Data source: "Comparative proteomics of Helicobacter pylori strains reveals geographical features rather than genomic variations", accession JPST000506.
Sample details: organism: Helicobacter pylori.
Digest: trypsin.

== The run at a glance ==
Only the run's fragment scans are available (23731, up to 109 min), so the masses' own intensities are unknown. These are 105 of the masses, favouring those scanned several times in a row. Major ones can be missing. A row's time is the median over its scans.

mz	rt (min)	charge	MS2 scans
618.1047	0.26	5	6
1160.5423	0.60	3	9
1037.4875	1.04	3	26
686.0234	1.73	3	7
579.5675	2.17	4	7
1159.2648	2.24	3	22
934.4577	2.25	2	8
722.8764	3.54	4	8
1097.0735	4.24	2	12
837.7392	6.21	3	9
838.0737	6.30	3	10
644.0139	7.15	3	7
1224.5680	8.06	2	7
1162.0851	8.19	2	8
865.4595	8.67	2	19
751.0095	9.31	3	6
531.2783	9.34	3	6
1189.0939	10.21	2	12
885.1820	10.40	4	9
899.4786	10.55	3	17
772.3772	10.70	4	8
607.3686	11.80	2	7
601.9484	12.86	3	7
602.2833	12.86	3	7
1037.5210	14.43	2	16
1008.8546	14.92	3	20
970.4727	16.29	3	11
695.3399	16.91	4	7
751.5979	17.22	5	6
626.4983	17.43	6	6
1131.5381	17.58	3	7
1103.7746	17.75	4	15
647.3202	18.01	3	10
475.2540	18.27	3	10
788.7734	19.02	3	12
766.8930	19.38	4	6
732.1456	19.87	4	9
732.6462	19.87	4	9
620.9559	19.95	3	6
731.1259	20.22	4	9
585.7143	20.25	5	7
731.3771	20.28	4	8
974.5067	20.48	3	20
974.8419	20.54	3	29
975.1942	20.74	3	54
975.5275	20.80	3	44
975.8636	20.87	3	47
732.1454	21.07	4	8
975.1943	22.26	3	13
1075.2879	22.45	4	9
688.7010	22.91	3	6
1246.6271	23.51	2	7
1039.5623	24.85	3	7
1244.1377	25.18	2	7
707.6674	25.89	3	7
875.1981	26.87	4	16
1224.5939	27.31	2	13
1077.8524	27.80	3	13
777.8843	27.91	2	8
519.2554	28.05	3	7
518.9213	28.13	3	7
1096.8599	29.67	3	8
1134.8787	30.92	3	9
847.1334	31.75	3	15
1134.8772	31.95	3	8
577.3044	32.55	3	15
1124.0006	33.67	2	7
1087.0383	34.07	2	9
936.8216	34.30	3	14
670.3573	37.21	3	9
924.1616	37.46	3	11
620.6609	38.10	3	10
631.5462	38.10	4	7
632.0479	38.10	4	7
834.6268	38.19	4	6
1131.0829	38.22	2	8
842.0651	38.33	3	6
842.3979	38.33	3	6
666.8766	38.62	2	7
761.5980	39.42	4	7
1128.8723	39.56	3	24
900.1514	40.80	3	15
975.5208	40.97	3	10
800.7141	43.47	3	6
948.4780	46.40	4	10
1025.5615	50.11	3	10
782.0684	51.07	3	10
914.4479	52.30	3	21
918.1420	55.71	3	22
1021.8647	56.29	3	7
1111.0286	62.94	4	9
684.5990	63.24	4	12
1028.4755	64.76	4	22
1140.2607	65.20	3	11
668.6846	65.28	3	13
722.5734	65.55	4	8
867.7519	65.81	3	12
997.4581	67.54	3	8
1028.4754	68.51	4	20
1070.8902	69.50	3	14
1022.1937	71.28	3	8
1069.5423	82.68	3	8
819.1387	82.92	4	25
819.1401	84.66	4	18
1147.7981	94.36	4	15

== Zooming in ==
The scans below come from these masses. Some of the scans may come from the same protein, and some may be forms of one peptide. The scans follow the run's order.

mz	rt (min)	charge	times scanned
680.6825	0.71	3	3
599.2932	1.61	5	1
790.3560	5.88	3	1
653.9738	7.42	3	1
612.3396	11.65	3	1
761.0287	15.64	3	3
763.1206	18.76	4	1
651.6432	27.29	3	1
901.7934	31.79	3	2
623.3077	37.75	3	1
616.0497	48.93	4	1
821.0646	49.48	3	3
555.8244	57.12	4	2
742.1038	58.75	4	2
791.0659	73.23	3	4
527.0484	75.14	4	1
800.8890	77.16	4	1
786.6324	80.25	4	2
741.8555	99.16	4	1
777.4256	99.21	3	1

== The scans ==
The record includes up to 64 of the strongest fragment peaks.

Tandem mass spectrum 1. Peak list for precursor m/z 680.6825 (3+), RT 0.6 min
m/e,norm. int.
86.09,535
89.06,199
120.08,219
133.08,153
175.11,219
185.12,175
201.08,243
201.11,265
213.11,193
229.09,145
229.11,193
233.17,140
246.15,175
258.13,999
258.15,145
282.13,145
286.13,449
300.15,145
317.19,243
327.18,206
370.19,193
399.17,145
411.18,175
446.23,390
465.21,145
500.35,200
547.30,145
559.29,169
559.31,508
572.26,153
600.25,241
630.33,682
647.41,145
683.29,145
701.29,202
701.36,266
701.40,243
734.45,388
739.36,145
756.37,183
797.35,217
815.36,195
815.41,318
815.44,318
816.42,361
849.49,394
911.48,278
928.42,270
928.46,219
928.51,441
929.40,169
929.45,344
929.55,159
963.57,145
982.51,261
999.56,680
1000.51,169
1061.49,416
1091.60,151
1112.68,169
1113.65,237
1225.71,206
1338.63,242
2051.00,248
Ion assignments: 317.19 (y3 +AAR), 446.23 (y4 +E), 559.31 (y5 +I), 701.40 (y7 +AA), 815.44 (y8 +N), 928.51 (y9 +L), 999.56 (y10 +A), 1225.71 (y12 +LL), 600.25 (b5), 815.36 (b7 +TN), 928.42 (b8 +L), 911.48 (y9-NH3), 982.51 (y10-NH3), 683.29 (b6-H2O), 797.35 (b7-H2O), 572.26 (a5), 86.09 (immonium L/I)
Possible sequences:
1. (+57.02)-DIADQTNLLALNAAIEAAR - speculative
2. D(+57.02)IADQTNLLALNAAIEAAR - speculative
Protein: Methyl-accepting chemotaxis protein TlpA (tlpA, A0AAE7PHF0), if the peptide is right

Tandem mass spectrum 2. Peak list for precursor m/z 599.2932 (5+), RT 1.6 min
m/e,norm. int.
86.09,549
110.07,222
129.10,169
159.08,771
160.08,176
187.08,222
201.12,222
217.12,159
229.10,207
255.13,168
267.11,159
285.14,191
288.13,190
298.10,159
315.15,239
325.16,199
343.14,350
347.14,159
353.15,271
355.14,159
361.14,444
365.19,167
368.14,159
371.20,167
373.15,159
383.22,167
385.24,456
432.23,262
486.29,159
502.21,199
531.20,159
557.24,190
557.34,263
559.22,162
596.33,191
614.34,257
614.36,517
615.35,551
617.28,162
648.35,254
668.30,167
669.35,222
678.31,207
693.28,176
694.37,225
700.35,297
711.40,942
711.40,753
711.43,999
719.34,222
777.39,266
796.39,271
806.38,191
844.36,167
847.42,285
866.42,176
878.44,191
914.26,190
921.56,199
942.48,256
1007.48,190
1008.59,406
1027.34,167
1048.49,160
Ion assignments: 557.34 (y5), 614.36 (y6 +G), 711.43 (y7 +P), 921.56 (y9 +PL), 1008.59 (y10 +S), 343.14 (b3-H2O), 557.24 (b5-H2O), 844.36 (b7-H2O)
Possible sequences:
1. C(+57.02)SIVDTWWQTETGGHIISPLPGATPIR - tentative
Protein: Acetyl-coenzyme A synthetase (acsA, O25686), if the peptide is right

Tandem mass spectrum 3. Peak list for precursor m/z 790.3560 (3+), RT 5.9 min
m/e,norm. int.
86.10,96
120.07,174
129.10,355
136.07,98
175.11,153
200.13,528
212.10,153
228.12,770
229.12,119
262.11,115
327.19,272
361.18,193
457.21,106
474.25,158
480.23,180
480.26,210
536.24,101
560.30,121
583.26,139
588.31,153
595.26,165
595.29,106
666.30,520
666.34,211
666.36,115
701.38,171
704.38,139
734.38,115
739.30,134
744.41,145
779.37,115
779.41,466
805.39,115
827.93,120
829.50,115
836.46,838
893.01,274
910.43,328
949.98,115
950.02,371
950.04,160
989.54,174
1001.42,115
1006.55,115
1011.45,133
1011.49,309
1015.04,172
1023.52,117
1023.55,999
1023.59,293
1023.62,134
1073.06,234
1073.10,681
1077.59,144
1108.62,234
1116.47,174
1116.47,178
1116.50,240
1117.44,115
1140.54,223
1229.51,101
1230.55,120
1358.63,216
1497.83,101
Ion assignments: 480.26 (y4), 595.29 (y5 +D), 779.41 (y7 +LA), 910.43 (y8 +M), 1011.49 (y9 +T), 1140.54 (y10 +E), 229.12 (b2 +VE), 739.30 (b6), 1116.47 (b9 +VYD), 1358.63 (b11 +IE), 86.10 (immonium L/I)
Possible sequences:
1. VEMNHQVYDIETMLADSAFR - good
Protein: Flagellar motor protein (BB413_06225, A0A024C633)

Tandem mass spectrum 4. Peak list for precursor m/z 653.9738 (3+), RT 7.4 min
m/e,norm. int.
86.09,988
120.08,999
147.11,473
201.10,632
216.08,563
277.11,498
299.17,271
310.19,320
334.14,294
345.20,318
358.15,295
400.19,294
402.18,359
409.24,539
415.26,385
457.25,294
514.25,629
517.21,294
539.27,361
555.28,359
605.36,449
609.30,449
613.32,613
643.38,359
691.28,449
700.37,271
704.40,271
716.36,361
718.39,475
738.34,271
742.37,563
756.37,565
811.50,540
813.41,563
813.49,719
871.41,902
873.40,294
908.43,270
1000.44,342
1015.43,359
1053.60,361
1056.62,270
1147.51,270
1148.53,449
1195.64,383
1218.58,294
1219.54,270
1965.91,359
Ion assignments: 147.11 (y1 +K), 409.24 (y3 +YV), 609.30 (y5 +AE), 871.41 (y7 +N(+0.98)F), 1000.44 (y8 +E), 1147.51 (y9 +F), 1218.58 (y10 +A), 514.25 (b5), 613.32 (b6 +V), 742.37 (b7 +E), 813.41 (b8 +A), 299.17 (ALN internal), 334.14 (N(+0.98)FA internal), 86.09 (immonium L/I)
Possible sequences:
1. SQALNVEAFEN(+0.98)FAEYVK - fair
Protein: Aminopeptidase P family protein (HG562_02295, A0AAE7P767), if the peptide is right

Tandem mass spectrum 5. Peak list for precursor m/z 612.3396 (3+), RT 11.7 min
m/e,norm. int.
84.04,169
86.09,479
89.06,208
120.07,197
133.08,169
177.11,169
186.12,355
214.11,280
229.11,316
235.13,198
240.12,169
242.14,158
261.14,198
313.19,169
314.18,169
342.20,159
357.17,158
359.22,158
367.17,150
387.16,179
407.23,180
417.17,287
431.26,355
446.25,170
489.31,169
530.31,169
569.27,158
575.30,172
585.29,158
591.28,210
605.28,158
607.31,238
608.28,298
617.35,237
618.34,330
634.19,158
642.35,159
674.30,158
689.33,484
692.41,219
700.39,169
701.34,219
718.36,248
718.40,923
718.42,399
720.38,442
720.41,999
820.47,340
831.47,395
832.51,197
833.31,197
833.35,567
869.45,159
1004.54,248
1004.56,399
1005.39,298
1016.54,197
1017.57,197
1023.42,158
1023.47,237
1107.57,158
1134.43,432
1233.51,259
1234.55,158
Ion assignments: 431.26 (y4), 617.35 (y6 +SV), 718.42 (y7 +T), 607.31 (b6), 720.41 (b7 +L), 1004.56 (b10 +VNA), 314.18 (y3-H2O), 700.39 (y7-H2O)
Possible sequences:
1. VHAIEGLVNAITSVVQGK - good
Protein: Na+/H+ antiporter family protein (RGC53_02710, A0AAW8XED8)

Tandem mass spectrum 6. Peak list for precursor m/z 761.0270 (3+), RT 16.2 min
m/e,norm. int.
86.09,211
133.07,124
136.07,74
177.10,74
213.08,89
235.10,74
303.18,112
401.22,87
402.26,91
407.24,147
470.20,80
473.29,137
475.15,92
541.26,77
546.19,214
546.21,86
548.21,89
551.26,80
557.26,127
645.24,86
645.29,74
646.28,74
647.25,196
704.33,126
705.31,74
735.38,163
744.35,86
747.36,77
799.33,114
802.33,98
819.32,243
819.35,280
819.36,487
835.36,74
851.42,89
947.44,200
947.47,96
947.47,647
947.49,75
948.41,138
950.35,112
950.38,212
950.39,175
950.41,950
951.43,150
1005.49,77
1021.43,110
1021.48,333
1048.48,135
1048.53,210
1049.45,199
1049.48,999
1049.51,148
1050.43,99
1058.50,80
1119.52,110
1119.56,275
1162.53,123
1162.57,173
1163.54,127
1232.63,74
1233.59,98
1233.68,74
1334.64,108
Ion assignments: 402.26 (y4), 735.38 (y7 +MMA), 947.47 (y9 +PD), 1048.53 (y10 +T), 1119.56 (y11 +A), 1232.63 (y12 +I), 557.26 (b5), 704.33 (b6 +F), 819.36 (b7 +D), 950.41 (b8 +M), 1049.48 (b9 +V), 1162.57 (b10 +I), 1233.59 (b11 +A), 1334.64 (b12 +T), 802.33 (b7-NH3), 1021.48 (a9), 401.22 (MAVV internal)
Possible sequences:
1. N(+0.98)GRIDFDMVIATPDMMAVVGK - good
Protein: Large ribosomal subunit protein uL1 (rplA, P56029)

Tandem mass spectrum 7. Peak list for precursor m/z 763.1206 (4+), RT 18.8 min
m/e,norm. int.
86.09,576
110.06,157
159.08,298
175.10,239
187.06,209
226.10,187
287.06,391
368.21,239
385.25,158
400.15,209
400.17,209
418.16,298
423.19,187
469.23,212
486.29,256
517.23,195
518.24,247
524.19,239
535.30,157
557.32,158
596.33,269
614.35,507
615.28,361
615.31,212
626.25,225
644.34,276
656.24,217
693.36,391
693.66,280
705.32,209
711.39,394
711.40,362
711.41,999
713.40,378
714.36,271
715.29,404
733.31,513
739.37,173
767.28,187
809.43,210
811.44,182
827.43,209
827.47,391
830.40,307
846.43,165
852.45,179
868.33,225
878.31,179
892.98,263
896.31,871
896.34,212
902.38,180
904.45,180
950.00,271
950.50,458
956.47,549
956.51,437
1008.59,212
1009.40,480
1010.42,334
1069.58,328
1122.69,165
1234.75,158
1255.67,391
Ion assignments: 385.25 (y3 +PIR), 486.29 (y4 +T), 557.32 (y5 +A), 614.35 (y6 +G), 711.41 (y7 +P), 1008.59 (y10 +SPL), 1234.75 (y12 +II), 517.23 (b4), 733.31 (b6 +DT), 596.33 (y6-H2O), 400.17 (b3-H2O), 715.29 (b6-H2O)
Possible sequences:
1. (+57.02)-C(+57.02)SIVDTWWQTETGGHIISPLPGATPIR - tentative
Protein: Acetyl-coenzyme A synthetase (acsA, O25686), if the peptide is right

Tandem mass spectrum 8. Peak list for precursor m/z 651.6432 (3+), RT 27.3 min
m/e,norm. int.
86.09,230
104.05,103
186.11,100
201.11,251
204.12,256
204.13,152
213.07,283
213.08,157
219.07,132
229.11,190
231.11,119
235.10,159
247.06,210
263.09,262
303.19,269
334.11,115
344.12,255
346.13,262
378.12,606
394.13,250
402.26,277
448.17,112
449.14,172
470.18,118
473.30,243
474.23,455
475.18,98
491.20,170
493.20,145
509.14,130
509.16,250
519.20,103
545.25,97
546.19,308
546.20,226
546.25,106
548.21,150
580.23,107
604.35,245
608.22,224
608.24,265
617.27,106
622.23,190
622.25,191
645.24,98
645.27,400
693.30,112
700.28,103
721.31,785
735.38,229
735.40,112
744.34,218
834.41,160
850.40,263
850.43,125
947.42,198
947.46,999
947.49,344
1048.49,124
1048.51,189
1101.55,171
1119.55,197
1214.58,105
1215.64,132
Relative to scan 6, the neutral mass is about 328.15 Da lighter. Shared peaks include scan 6's y9 and y11. Moved by the same mass: scan 6's b8 to 622.25 (b5 here), b10 to 834.41 (b7 here).
Ion assignments: 204.13 (y2 +GK), 473.30 (y5 +AVV), 604.35 (y6 +M), 735.40 (y7 +M), 850.40 (y8 +D), 947.46 (y9 +P), 474.23 (y9++), 1048.51 (y10 +T), 1119.55 (y11 +A), 622.25 (b5), 721.31 (b6 +V), 834.41 (b7 +I), 1101.55 (y11-H2O), 546.20 (PDMMA internal), 645.27 (PDMMAV internal), 104.05 (immonium M)
Possible sequences:
1. IDFDMVIATPDMMAVVGK - good
Protein: Large ribosomal subunit protein uL1 (rplA, P56029)

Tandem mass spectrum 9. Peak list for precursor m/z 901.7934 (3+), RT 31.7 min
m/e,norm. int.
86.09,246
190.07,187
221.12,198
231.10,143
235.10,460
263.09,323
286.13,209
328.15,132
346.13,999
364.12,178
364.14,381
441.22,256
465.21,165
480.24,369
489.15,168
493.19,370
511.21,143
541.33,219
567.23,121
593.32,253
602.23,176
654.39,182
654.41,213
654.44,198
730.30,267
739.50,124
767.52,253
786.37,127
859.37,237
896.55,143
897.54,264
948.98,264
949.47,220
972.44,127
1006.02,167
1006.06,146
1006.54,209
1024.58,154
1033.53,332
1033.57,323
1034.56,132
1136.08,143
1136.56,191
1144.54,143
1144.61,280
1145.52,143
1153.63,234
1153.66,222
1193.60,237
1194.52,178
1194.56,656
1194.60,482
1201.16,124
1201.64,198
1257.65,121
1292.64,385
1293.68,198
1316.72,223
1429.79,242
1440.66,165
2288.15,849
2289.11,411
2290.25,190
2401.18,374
Ion assignments: 654.44 (b6), 767.52 (b7 +L), 896.55 (b8 +E), 1153.66 (b10 +QE), 1316.72 (b11 +Y), 1429.79 (b12 +L), 948.98 (b16++), 2288.15 (b19 +LYD), 1257.65 (b21++ +LL), 1136.08 (b19-NH3++)
Possible sequences:
1. RLSALLLEQEYLEHSNLYDLLNG - good
Protein: a variant or close relative of ATP-dependent metallopeptidase FtsH/Yme1/Tma family protein (F7218_00915, A0A7K1NZ14)

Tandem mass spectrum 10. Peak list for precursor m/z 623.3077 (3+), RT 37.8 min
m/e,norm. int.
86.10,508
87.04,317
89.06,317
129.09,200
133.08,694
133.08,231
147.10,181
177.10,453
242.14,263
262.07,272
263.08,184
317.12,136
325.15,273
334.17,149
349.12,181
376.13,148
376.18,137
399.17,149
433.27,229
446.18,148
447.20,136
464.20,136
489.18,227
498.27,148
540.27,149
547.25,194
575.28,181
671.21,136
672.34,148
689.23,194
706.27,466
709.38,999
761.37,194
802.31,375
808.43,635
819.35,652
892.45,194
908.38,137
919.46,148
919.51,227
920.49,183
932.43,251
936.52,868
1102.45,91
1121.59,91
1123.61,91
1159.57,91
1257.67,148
Ion assignments: 709.38 (y6), 936.52 (y8 +QV), 349.12 (b3 +M(+15.99)NS), 706.27 (b6 +IED), 819.35 (b7 +I), 932.43 (b8 +I), 1159.57 (b10 +QV), 919.51 (y8-NH3), 689.23 (b6-NH3), 802.31 (b7-NH3), 86.10 (immonium L/I)
Possible sequences:
1. M(+15.99)NSIEDIIQVYNSVVK - good
Protein: Restriction endonuclease (BIZ48_00965, A0A1Q9JBA2)

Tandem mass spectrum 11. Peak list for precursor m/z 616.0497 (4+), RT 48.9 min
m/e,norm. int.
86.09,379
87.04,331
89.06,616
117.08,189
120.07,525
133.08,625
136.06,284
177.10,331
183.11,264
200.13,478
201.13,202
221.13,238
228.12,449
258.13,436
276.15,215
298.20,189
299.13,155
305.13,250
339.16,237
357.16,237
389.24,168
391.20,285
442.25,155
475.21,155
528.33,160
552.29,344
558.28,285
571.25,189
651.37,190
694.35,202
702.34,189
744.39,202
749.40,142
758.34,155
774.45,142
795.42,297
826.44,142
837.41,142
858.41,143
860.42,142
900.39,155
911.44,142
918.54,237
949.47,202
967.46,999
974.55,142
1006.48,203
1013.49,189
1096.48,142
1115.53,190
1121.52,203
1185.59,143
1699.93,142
Ion assignments: 389.24 (y3 +LEK), 651.37 (y5 +VY), 795.42 (y7 +GS), 967.46 (y9 +GD), 1185.59 (y11 +AF), 391.20 (b3 +NLY), 949.47 (y9-H2O)
Possible sequences:
1. NLYLAAETEALSAFGDGSVYLEK - good
Protein: Biotin carboxylase (EGW01_02270, A0A3N5DD14)

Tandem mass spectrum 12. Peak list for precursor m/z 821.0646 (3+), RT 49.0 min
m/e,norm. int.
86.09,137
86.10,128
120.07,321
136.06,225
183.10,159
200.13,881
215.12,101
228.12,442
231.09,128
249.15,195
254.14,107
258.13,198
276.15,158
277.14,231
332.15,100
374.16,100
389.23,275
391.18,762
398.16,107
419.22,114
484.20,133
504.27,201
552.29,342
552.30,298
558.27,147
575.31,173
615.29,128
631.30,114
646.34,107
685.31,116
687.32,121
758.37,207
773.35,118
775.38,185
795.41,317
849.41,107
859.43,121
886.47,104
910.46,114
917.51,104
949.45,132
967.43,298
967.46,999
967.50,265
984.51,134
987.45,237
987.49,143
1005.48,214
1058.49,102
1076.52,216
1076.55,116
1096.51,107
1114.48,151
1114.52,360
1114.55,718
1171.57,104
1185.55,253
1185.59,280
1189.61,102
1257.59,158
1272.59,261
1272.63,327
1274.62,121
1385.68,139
Same neutral mass as scan 11, at another charge and at about the same time. Shared peaks include that scan's y7, y9 and y11.
Ion assignments: 552.30 (y4), 795.41 (y7 +GSV), 910.46 (y8 +D), 967.46 (y9 +G), 1114.55 (y10 +F), 1185.59 (y11 +A), 1272.63 (y12 +S), 1385.68 (y13 +L), 504.27 (b4), 575.31 (b5 +A), 775.38 (b7 +AE), 1005.48 (b9 +TE), 1076.52 (b10 +A), 1189.61 (b11 +L), 949.45 (y9-H2O), 1096.51 (y10-H2O), 758.37 (b7-NH3), 859.43 (b8-NH3), 987.49 (b9-H2O), 1058.49 (b10-H2O), 1171.57 (b11-H2O), 419.22 (YLAA internal)
Possible sequences:
1. NLYLAAETEALSAFGDGSVYLEK - firm
Protein: Biotin carboxylase (EGW01_02270, A0A3N5DD14)

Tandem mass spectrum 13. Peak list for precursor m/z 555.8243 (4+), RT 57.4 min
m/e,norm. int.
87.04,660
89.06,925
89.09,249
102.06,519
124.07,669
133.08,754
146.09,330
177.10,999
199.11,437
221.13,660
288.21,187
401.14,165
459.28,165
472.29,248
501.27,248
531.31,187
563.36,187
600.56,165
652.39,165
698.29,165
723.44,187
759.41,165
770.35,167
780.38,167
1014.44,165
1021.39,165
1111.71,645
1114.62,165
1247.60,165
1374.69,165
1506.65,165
Ion assignments: none
Possible sequences: no reliable match

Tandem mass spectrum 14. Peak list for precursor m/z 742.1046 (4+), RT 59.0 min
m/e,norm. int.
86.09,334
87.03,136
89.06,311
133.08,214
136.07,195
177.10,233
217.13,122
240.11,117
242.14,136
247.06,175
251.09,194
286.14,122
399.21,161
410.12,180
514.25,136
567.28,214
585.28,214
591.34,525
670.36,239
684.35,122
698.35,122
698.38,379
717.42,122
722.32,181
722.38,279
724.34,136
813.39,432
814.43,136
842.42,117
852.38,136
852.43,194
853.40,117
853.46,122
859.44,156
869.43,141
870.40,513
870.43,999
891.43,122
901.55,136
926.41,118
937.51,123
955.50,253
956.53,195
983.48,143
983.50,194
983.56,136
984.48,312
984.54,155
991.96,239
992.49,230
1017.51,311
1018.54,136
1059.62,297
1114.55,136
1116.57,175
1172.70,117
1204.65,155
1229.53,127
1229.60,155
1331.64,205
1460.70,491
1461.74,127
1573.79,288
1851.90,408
Ion assignments: 591.34 (y5), 722.38 (y6 +M), 859.44 (y7 +H), 1017.51 (y9 +GT), 1116.57 (y10 +V), 1460.70 (y13 +QES), 1573.79 (y14 +L), 1851.90 (y16 +DY), 991.96 (y17++ +M), 514.25 (b4), 585.28 (b5 +A), 698.38 (b6 +L), 813.39 (b7 +N(+0.98)), 870.43 (b8 +G), 983.50 (b9 +I), 1114.55 (b10 +M), 1229.60 (b11 +D), 891.43 (b24+++), 842.42 (y7-NH3), 567.28 (b5-H2O), 852.43 (b8-H2O), 853.40 (b8-NH3), 286.14 (LN(+0.98)G internal)
Possible sequences:
1. ELRDALN(+0.98)GIMDYLQESVGTHMPSIFK - good
Protein: Methyl-accepting chemotaxis protein TlpA (tlpA, A0AAE7PHF0)

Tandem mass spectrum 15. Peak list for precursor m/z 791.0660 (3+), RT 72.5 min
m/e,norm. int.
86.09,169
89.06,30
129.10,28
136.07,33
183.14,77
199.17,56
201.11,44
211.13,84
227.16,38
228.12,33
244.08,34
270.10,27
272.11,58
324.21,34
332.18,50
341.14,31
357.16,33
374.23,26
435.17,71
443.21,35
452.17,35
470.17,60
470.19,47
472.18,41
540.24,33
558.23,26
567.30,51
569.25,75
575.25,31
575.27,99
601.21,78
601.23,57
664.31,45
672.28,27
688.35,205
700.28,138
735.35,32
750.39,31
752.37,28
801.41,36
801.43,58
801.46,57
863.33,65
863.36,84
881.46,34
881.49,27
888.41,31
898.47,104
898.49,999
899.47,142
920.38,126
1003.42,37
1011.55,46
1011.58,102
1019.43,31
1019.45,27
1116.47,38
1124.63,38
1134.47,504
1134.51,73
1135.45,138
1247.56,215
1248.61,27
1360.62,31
Ion assignments: 801.43 (y6), 898.47 (b16++), 357.16 (b3-NH3), 443.21 (b4-H2O)
Possible sequences:
1. MKNSYGLSAFLETKPKEYHK - tentative
Protein: a variant or close relative of Bifunctional folylpolyglutamate synthase/dihydrofolate synthase (ECC12_00700, A0A438PY77), if the peptide is right

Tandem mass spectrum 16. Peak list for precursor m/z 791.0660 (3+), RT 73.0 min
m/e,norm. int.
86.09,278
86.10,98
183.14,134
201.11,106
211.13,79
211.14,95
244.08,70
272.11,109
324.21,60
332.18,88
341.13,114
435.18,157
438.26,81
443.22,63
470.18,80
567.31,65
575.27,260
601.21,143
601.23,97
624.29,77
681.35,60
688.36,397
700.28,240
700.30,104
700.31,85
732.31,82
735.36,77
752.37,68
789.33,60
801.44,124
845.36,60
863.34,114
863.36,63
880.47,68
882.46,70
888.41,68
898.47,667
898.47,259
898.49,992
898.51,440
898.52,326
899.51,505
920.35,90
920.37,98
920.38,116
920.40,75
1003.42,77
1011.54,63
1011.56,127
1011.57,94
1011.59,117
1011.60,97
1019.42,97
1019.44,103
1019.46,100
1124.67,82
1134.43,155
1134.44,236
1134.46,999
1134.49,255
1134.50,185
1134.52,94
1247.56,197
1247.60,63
Ion assignments: 801.44 (y6), 624.29 (b5), 898.47 (b16++), 443.22 (b4-H2O), 86.10 (immonium L/I)
Possible sequences:
1. MKNSYGLSAFLETKPKEYHK - tentative
Protein: a variant or close relative of Bifunctional folylpolyglutamate synthase/dihydrofolate synthase (ECC12_00700, A0A438PY77), if the peptide is right

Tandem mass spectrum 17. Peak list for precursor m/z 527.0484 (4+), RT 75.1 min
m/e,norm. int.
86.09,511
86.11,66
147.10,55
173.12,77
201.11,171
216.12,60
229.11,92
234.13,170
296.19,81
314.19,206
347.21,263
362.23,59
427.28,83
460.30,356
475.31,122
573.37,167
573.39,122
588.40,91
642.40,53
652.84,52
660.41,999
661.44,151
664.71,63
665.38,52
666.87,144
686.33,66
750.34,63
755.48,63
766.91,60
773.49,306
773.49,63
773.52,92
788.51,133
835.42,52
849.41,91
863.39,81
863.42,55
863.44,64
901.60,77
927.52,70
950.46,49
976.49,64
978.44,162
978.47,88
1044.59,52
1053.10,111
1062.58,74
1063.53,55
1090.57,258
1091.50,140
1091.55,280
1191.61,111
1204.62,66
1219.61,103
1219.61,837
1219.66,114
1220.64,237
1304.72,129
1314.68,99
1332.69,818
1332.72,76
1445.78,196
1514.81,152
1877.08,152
Ion assignments: 460.30 (y4), 573.39 (y5 +L), 660.41 (y6 +S), 773.52 (y7 +L), 927.52 (b8), 1090.57 (b9 +Y), 1219.61 (b10 +E), 1332.72 (b11 +I), 666.87 (b11++), 1445.78 (b12 +L), 766.91 (b13++ +S), 642.40 (y6-H2O), 755.48 (y7-H2O), 1314.68 (b11-H2O), 1514.81 (b13-H2O), 1304.72 (a11), 86.09 (immonium L/I)
Possible sequences:
1. KLDLTRAEYEILSLLISK - good
Protein: Transcriptional regulatory protein ArsR (arsR, O24973)

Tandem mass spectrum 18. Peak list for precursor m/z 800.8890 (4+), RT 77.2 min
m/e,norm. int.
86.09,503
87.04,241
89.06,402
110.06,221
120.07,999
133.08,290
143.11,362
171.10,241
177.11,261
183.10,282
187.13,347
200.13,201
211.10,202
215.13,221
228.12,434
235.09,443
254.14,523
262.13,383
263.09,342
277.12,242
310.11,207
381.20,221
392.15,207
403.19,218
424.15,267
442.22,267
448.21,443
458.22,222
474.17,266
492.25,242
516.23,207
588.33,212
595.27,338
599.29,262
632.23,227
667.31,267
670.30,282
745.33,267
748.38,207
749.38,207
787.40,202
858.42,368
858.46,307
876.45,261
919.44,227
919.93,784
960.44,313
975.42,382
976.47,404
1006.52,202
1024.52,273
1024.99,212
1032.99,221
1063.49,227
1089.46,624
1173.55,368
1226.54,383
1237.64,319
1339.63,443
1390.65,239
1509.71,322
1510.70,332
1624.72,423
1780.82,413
Ion assignments: 448.21 (y3 +WDK), 595.27 (y4 +F), 975.42 (y7 +H(+57.02)DA), 1089.46 (y8 +N), 1226.54 (y9 +H), 1339.63 (y10 +L), 670.30 (y10++), 1509.71 (y12 +GL), 1624.72 (y13 +D), 1780.82 (y15 +GV), 919.44 (y16++ +G), 1032.99 (y18++ +NL), 748.38 (b7), 876.45 (b9 +GA), 787.40 (b8-H2O), 858.42 (b9-H2O), 1510.70 (y12 13C)
Possible sequences:
1. VATLTDFGAFLNLGGVDGLLHNH(+57.02)DAFWDK - speculative
2. VATLTDFGAFLNLGGVDGLLHNHD(+57.02)AFWDK - speculative
Protein: Small ribosomal subunit protein bS1 (rpsA, P56008), if the peptide is right

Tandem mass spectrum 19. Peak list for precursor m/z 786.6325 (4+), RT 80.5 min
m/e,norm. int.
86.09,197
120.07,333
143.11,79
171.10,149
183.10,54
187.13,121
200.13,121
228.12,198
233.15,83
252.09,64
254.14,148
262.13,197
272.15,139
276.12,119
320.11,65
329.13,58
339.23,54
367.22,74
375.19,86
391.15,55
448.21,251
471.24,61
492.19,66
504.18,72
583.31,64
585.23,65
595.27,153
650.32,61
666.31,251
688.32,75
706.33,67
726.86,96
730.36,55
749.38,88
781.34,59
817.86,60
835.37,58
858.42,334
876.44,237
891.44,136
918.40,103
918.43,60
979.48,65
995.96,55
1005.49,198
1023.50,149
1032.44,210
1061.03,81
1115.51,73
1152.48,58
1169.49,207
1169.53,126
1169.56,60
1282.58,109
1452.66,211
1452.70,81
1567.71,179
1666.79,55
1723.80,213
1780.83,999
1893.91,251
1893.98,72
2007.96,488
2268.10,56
Ion assignments: 448.21 (y3 +WDK), 595.27 (y4 +F), 666.31 (y5 +A), 781.34 (y6 +D), 918.40 (y7 +H), 1032.44 (y8 +N), 1169.53 (y9 +H), 1282.58 (y10 +L), 1452.70 (y12 +GL), 726.86 (y12++), 1567.71 (y13 +D), 1666.79 (y14 +V), 1723.80 (y15 +G), 1780.83 (y16 +G), 1893.91 (y17 +L), 2007.96 (y18 +N), 1061.03 (y19++ +L), 2268.10 (y20 +F), 876.44 (b9), 1023.50 (b10 +F), 1152.48 (y9-NH3), 995.96 (y18-NH3++), 583.31 (b6-H2O), 730.36 (b7-H2O), 858.42 (b9-H2O), 1005.49 (b10-H2O)
Possible sequences:
1. VATLTDFGAFLNLGGVDGLLHNHDAFWDK - firm
Protein: Small ribosomal subunit protein bS1 (rpsA, P56008)

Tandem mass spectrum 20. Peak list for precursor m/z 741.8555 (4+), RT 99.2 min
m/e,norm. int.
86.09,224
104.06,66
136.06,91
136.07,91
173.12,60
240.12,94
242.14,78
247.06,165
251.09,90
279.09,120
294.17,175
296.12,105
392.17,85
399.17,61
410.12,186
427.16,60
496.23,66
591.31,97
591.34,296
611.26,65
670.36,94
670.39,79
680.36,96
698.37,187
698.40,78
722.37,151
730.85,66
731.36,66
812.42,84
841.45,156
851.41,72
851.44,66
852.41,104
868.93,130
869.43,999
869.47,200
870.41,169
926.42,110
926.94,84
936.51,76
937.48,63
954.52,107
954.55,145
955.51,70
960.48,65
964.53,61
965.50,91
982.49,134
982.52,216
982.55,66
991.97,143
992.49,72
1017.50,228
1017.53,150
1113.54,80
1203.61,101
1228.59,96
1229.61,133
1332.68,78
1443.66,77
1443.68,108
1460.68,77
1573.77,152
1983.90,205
Relative to scan 14, the neutral mass is about 1.00 Da lighter. Recurring here: scan 14's y5, y14 and y17++. Moved by the same mass: that scan's b8 to 869.43, b9 to 982.52, b11 to 1228.59.
Ion assignments: 591.34 (y5), 960.48 (y8 +THM), 1017.53 (y9 +G), 1203.61 (y11 +SV), 1332.68 (y12 +E), 730.85 (y13++ +Q), 1573.77 (y14 +L), 868.93 (y15++ +Y), 991.97 (y17++ +MD), 698.40 (b6), 812.42 (b7 +N), 869.43 (b8 +G), 982.52 (b9 +I), 1228.59 (b11 +MD), 841.45 (y7-H2O), 1443.68 (y13-NH3), 680.36 (b6-H2O), 851.44 (b8-H2O), 852.41 (b8-NH3), 964.53 (b9-H2O), 965.50 (b9-NH3), 1113.54 (b20-NH3++), 670.39 (a6), 104.06 (immonium M)
Possible sequences:
1. ELRDALNGIMDYLQESVGTHMPSIFK - good
Protein: Methyl-accepting chemotaxis protein TlpA (tlpA, A0AAE7PHF0)

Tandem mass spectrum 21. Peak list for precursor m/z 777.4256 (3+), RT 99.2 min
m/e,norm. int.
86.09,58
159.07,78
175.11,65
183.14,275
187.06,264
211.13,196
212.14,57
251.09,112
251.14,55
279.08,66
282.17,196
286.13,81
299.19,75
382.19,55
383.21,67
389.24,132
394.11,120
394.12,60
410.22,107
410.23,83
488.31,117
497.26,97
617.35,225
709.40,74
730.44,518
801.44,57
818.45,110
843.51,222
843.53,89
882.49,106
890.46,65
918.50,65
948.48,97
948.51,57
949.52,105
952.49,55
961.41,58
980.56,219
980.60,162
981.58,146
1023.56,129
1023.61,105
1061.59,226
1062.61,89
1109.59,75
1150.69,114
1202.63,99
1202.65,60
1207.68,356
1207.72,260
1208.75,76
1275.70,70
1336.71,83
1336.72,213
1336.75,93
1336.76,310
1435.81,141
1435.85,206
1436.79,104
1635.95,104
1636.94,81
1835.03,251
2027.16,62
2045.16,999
Ion assignments: 488.31 (y4), 617.35 (y5 +E), 730.44 (y6 +I), 843.53 (y7 +I), 980.60 (y8 +H), 1150.69 (y10 +GI), 1207.72 (y11 +G), 1336.76 (y12 +E), 1435.81 (y13 +V), 1635.95 (y15 +SL), 882.49 (y16++ +Q), 1835.03 (y17 +A), 2045.16 (y19 +PL), 709.40 (y13-H2O++), 2027.16 (y19-H2O), 410.23 (PLAQ internal), 86.09 (immonium L/I)
Possible sequences:
1. DAVPLAQSLVEGGIHIIEVTLR - firm
Protein: 2-dehydro-3-deoxy-phosphogluconate aldolase (F7218_06750, A0A7K1P1I2)

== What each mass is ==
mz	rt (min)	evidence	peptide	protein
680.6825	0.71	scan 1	(+57.02)-DIADQTNLLALNAAIEAAR (only a guess)	tlpA, if the peptide is right
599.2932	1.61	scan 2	C(+57.02)SIVDTWWQTETGGHIISPLPGATPIR (uncertain)	acsA, if the peptide is right
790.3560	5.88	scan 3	VEMNHQVYDIETMLADSAFR	Flagellar motor protein (A0A024C633)
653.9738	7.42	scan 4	SQALNVEAFEN(+0.98)FAEYVK (uncertain)	Aminopeptidase P family protein (A0AAE7P767), if the peptide is right
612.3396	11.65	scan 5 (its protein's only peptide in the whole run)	VHAIEGLVNAITSVVQGK	Na+/H+ antiporter family protein (A0AAW8XED8) (rests on one peptide)
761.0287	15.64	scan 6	N(+0.98)GRIDFDMVIATPDMMAVVGK	rplA
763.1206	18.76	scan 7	(+57.02)-C(+57.02)SIVDTWWQTETGGHIISPLPGATPIR (only a guess)	acsA, if the peptide is right
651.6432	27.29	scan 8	IDFDMVIATPDMMAVVGK	rplA
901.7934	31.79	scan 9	RLSALLLEQEYLEHSNLYDLLNG	a variant or close relative of ATP-dependent metallopeptidase FtsH/Yme1/Tma family protein (A0A7K1NZ14)
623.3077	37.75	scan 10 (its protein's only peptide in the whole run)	M(+15.99)NSIEDIIQVYNSVVK	Restriction endonuclease (A0A1Q9JBA2) (rests on one peptide)
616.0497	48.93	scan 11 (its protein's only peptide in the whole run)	NLYLAAETEALSAFGDGSVYLEK	Biotin carboxylase (A0A3N5DD14) (rests on one peptide)
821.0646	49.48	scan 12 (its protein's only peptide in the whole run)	NLYLAAETEALSAFGDGSVYLEK	Biotin carboxylase (A0A3N5DD14) (rests on one peptide)
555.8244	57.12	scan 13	unassigned	-
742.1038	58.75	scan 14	ELRDALN(+0.98)GIMDYLQESVGTHMPSIFK	tlpA
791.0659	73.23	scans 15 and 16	MKNSYGLSAFLETKPKEYHK (uncertain)	a variant or close relative of Bifunctional folylpolyglutamate synthase/dihydrofolate synthase (A0A438PY77), if the peptide is right
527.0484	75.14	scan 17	KLDLTRAEYEILSLLISK	arsR
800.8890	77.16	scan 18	VATLTDFGAFLNLGGVDGLLHNH(+57.02)DAFWDK (only a guess)	rpsA, if the peptide is right
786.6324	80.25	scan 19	VATLTDFGAFLNLGGVDGLLHNHDAFWDK	rpsA
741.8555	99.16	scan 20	ELRDALNGIMDYLQESVGTHMPSIFK	tlpA
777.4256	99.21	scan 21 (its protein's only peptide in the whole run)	DAVPLAQSLVEGGIHIIEVTLR	2-dehydro-3-deoxy-phosphogluconate aldolase (A0A7K1P1I2) (rests on one peptide)

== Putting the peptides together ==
- Scans 6 and 8: 2 peptides of Large ribosomal subunit protein uL1 (rplA, P56029). These scans cover residues 107-127 of its 234 residues.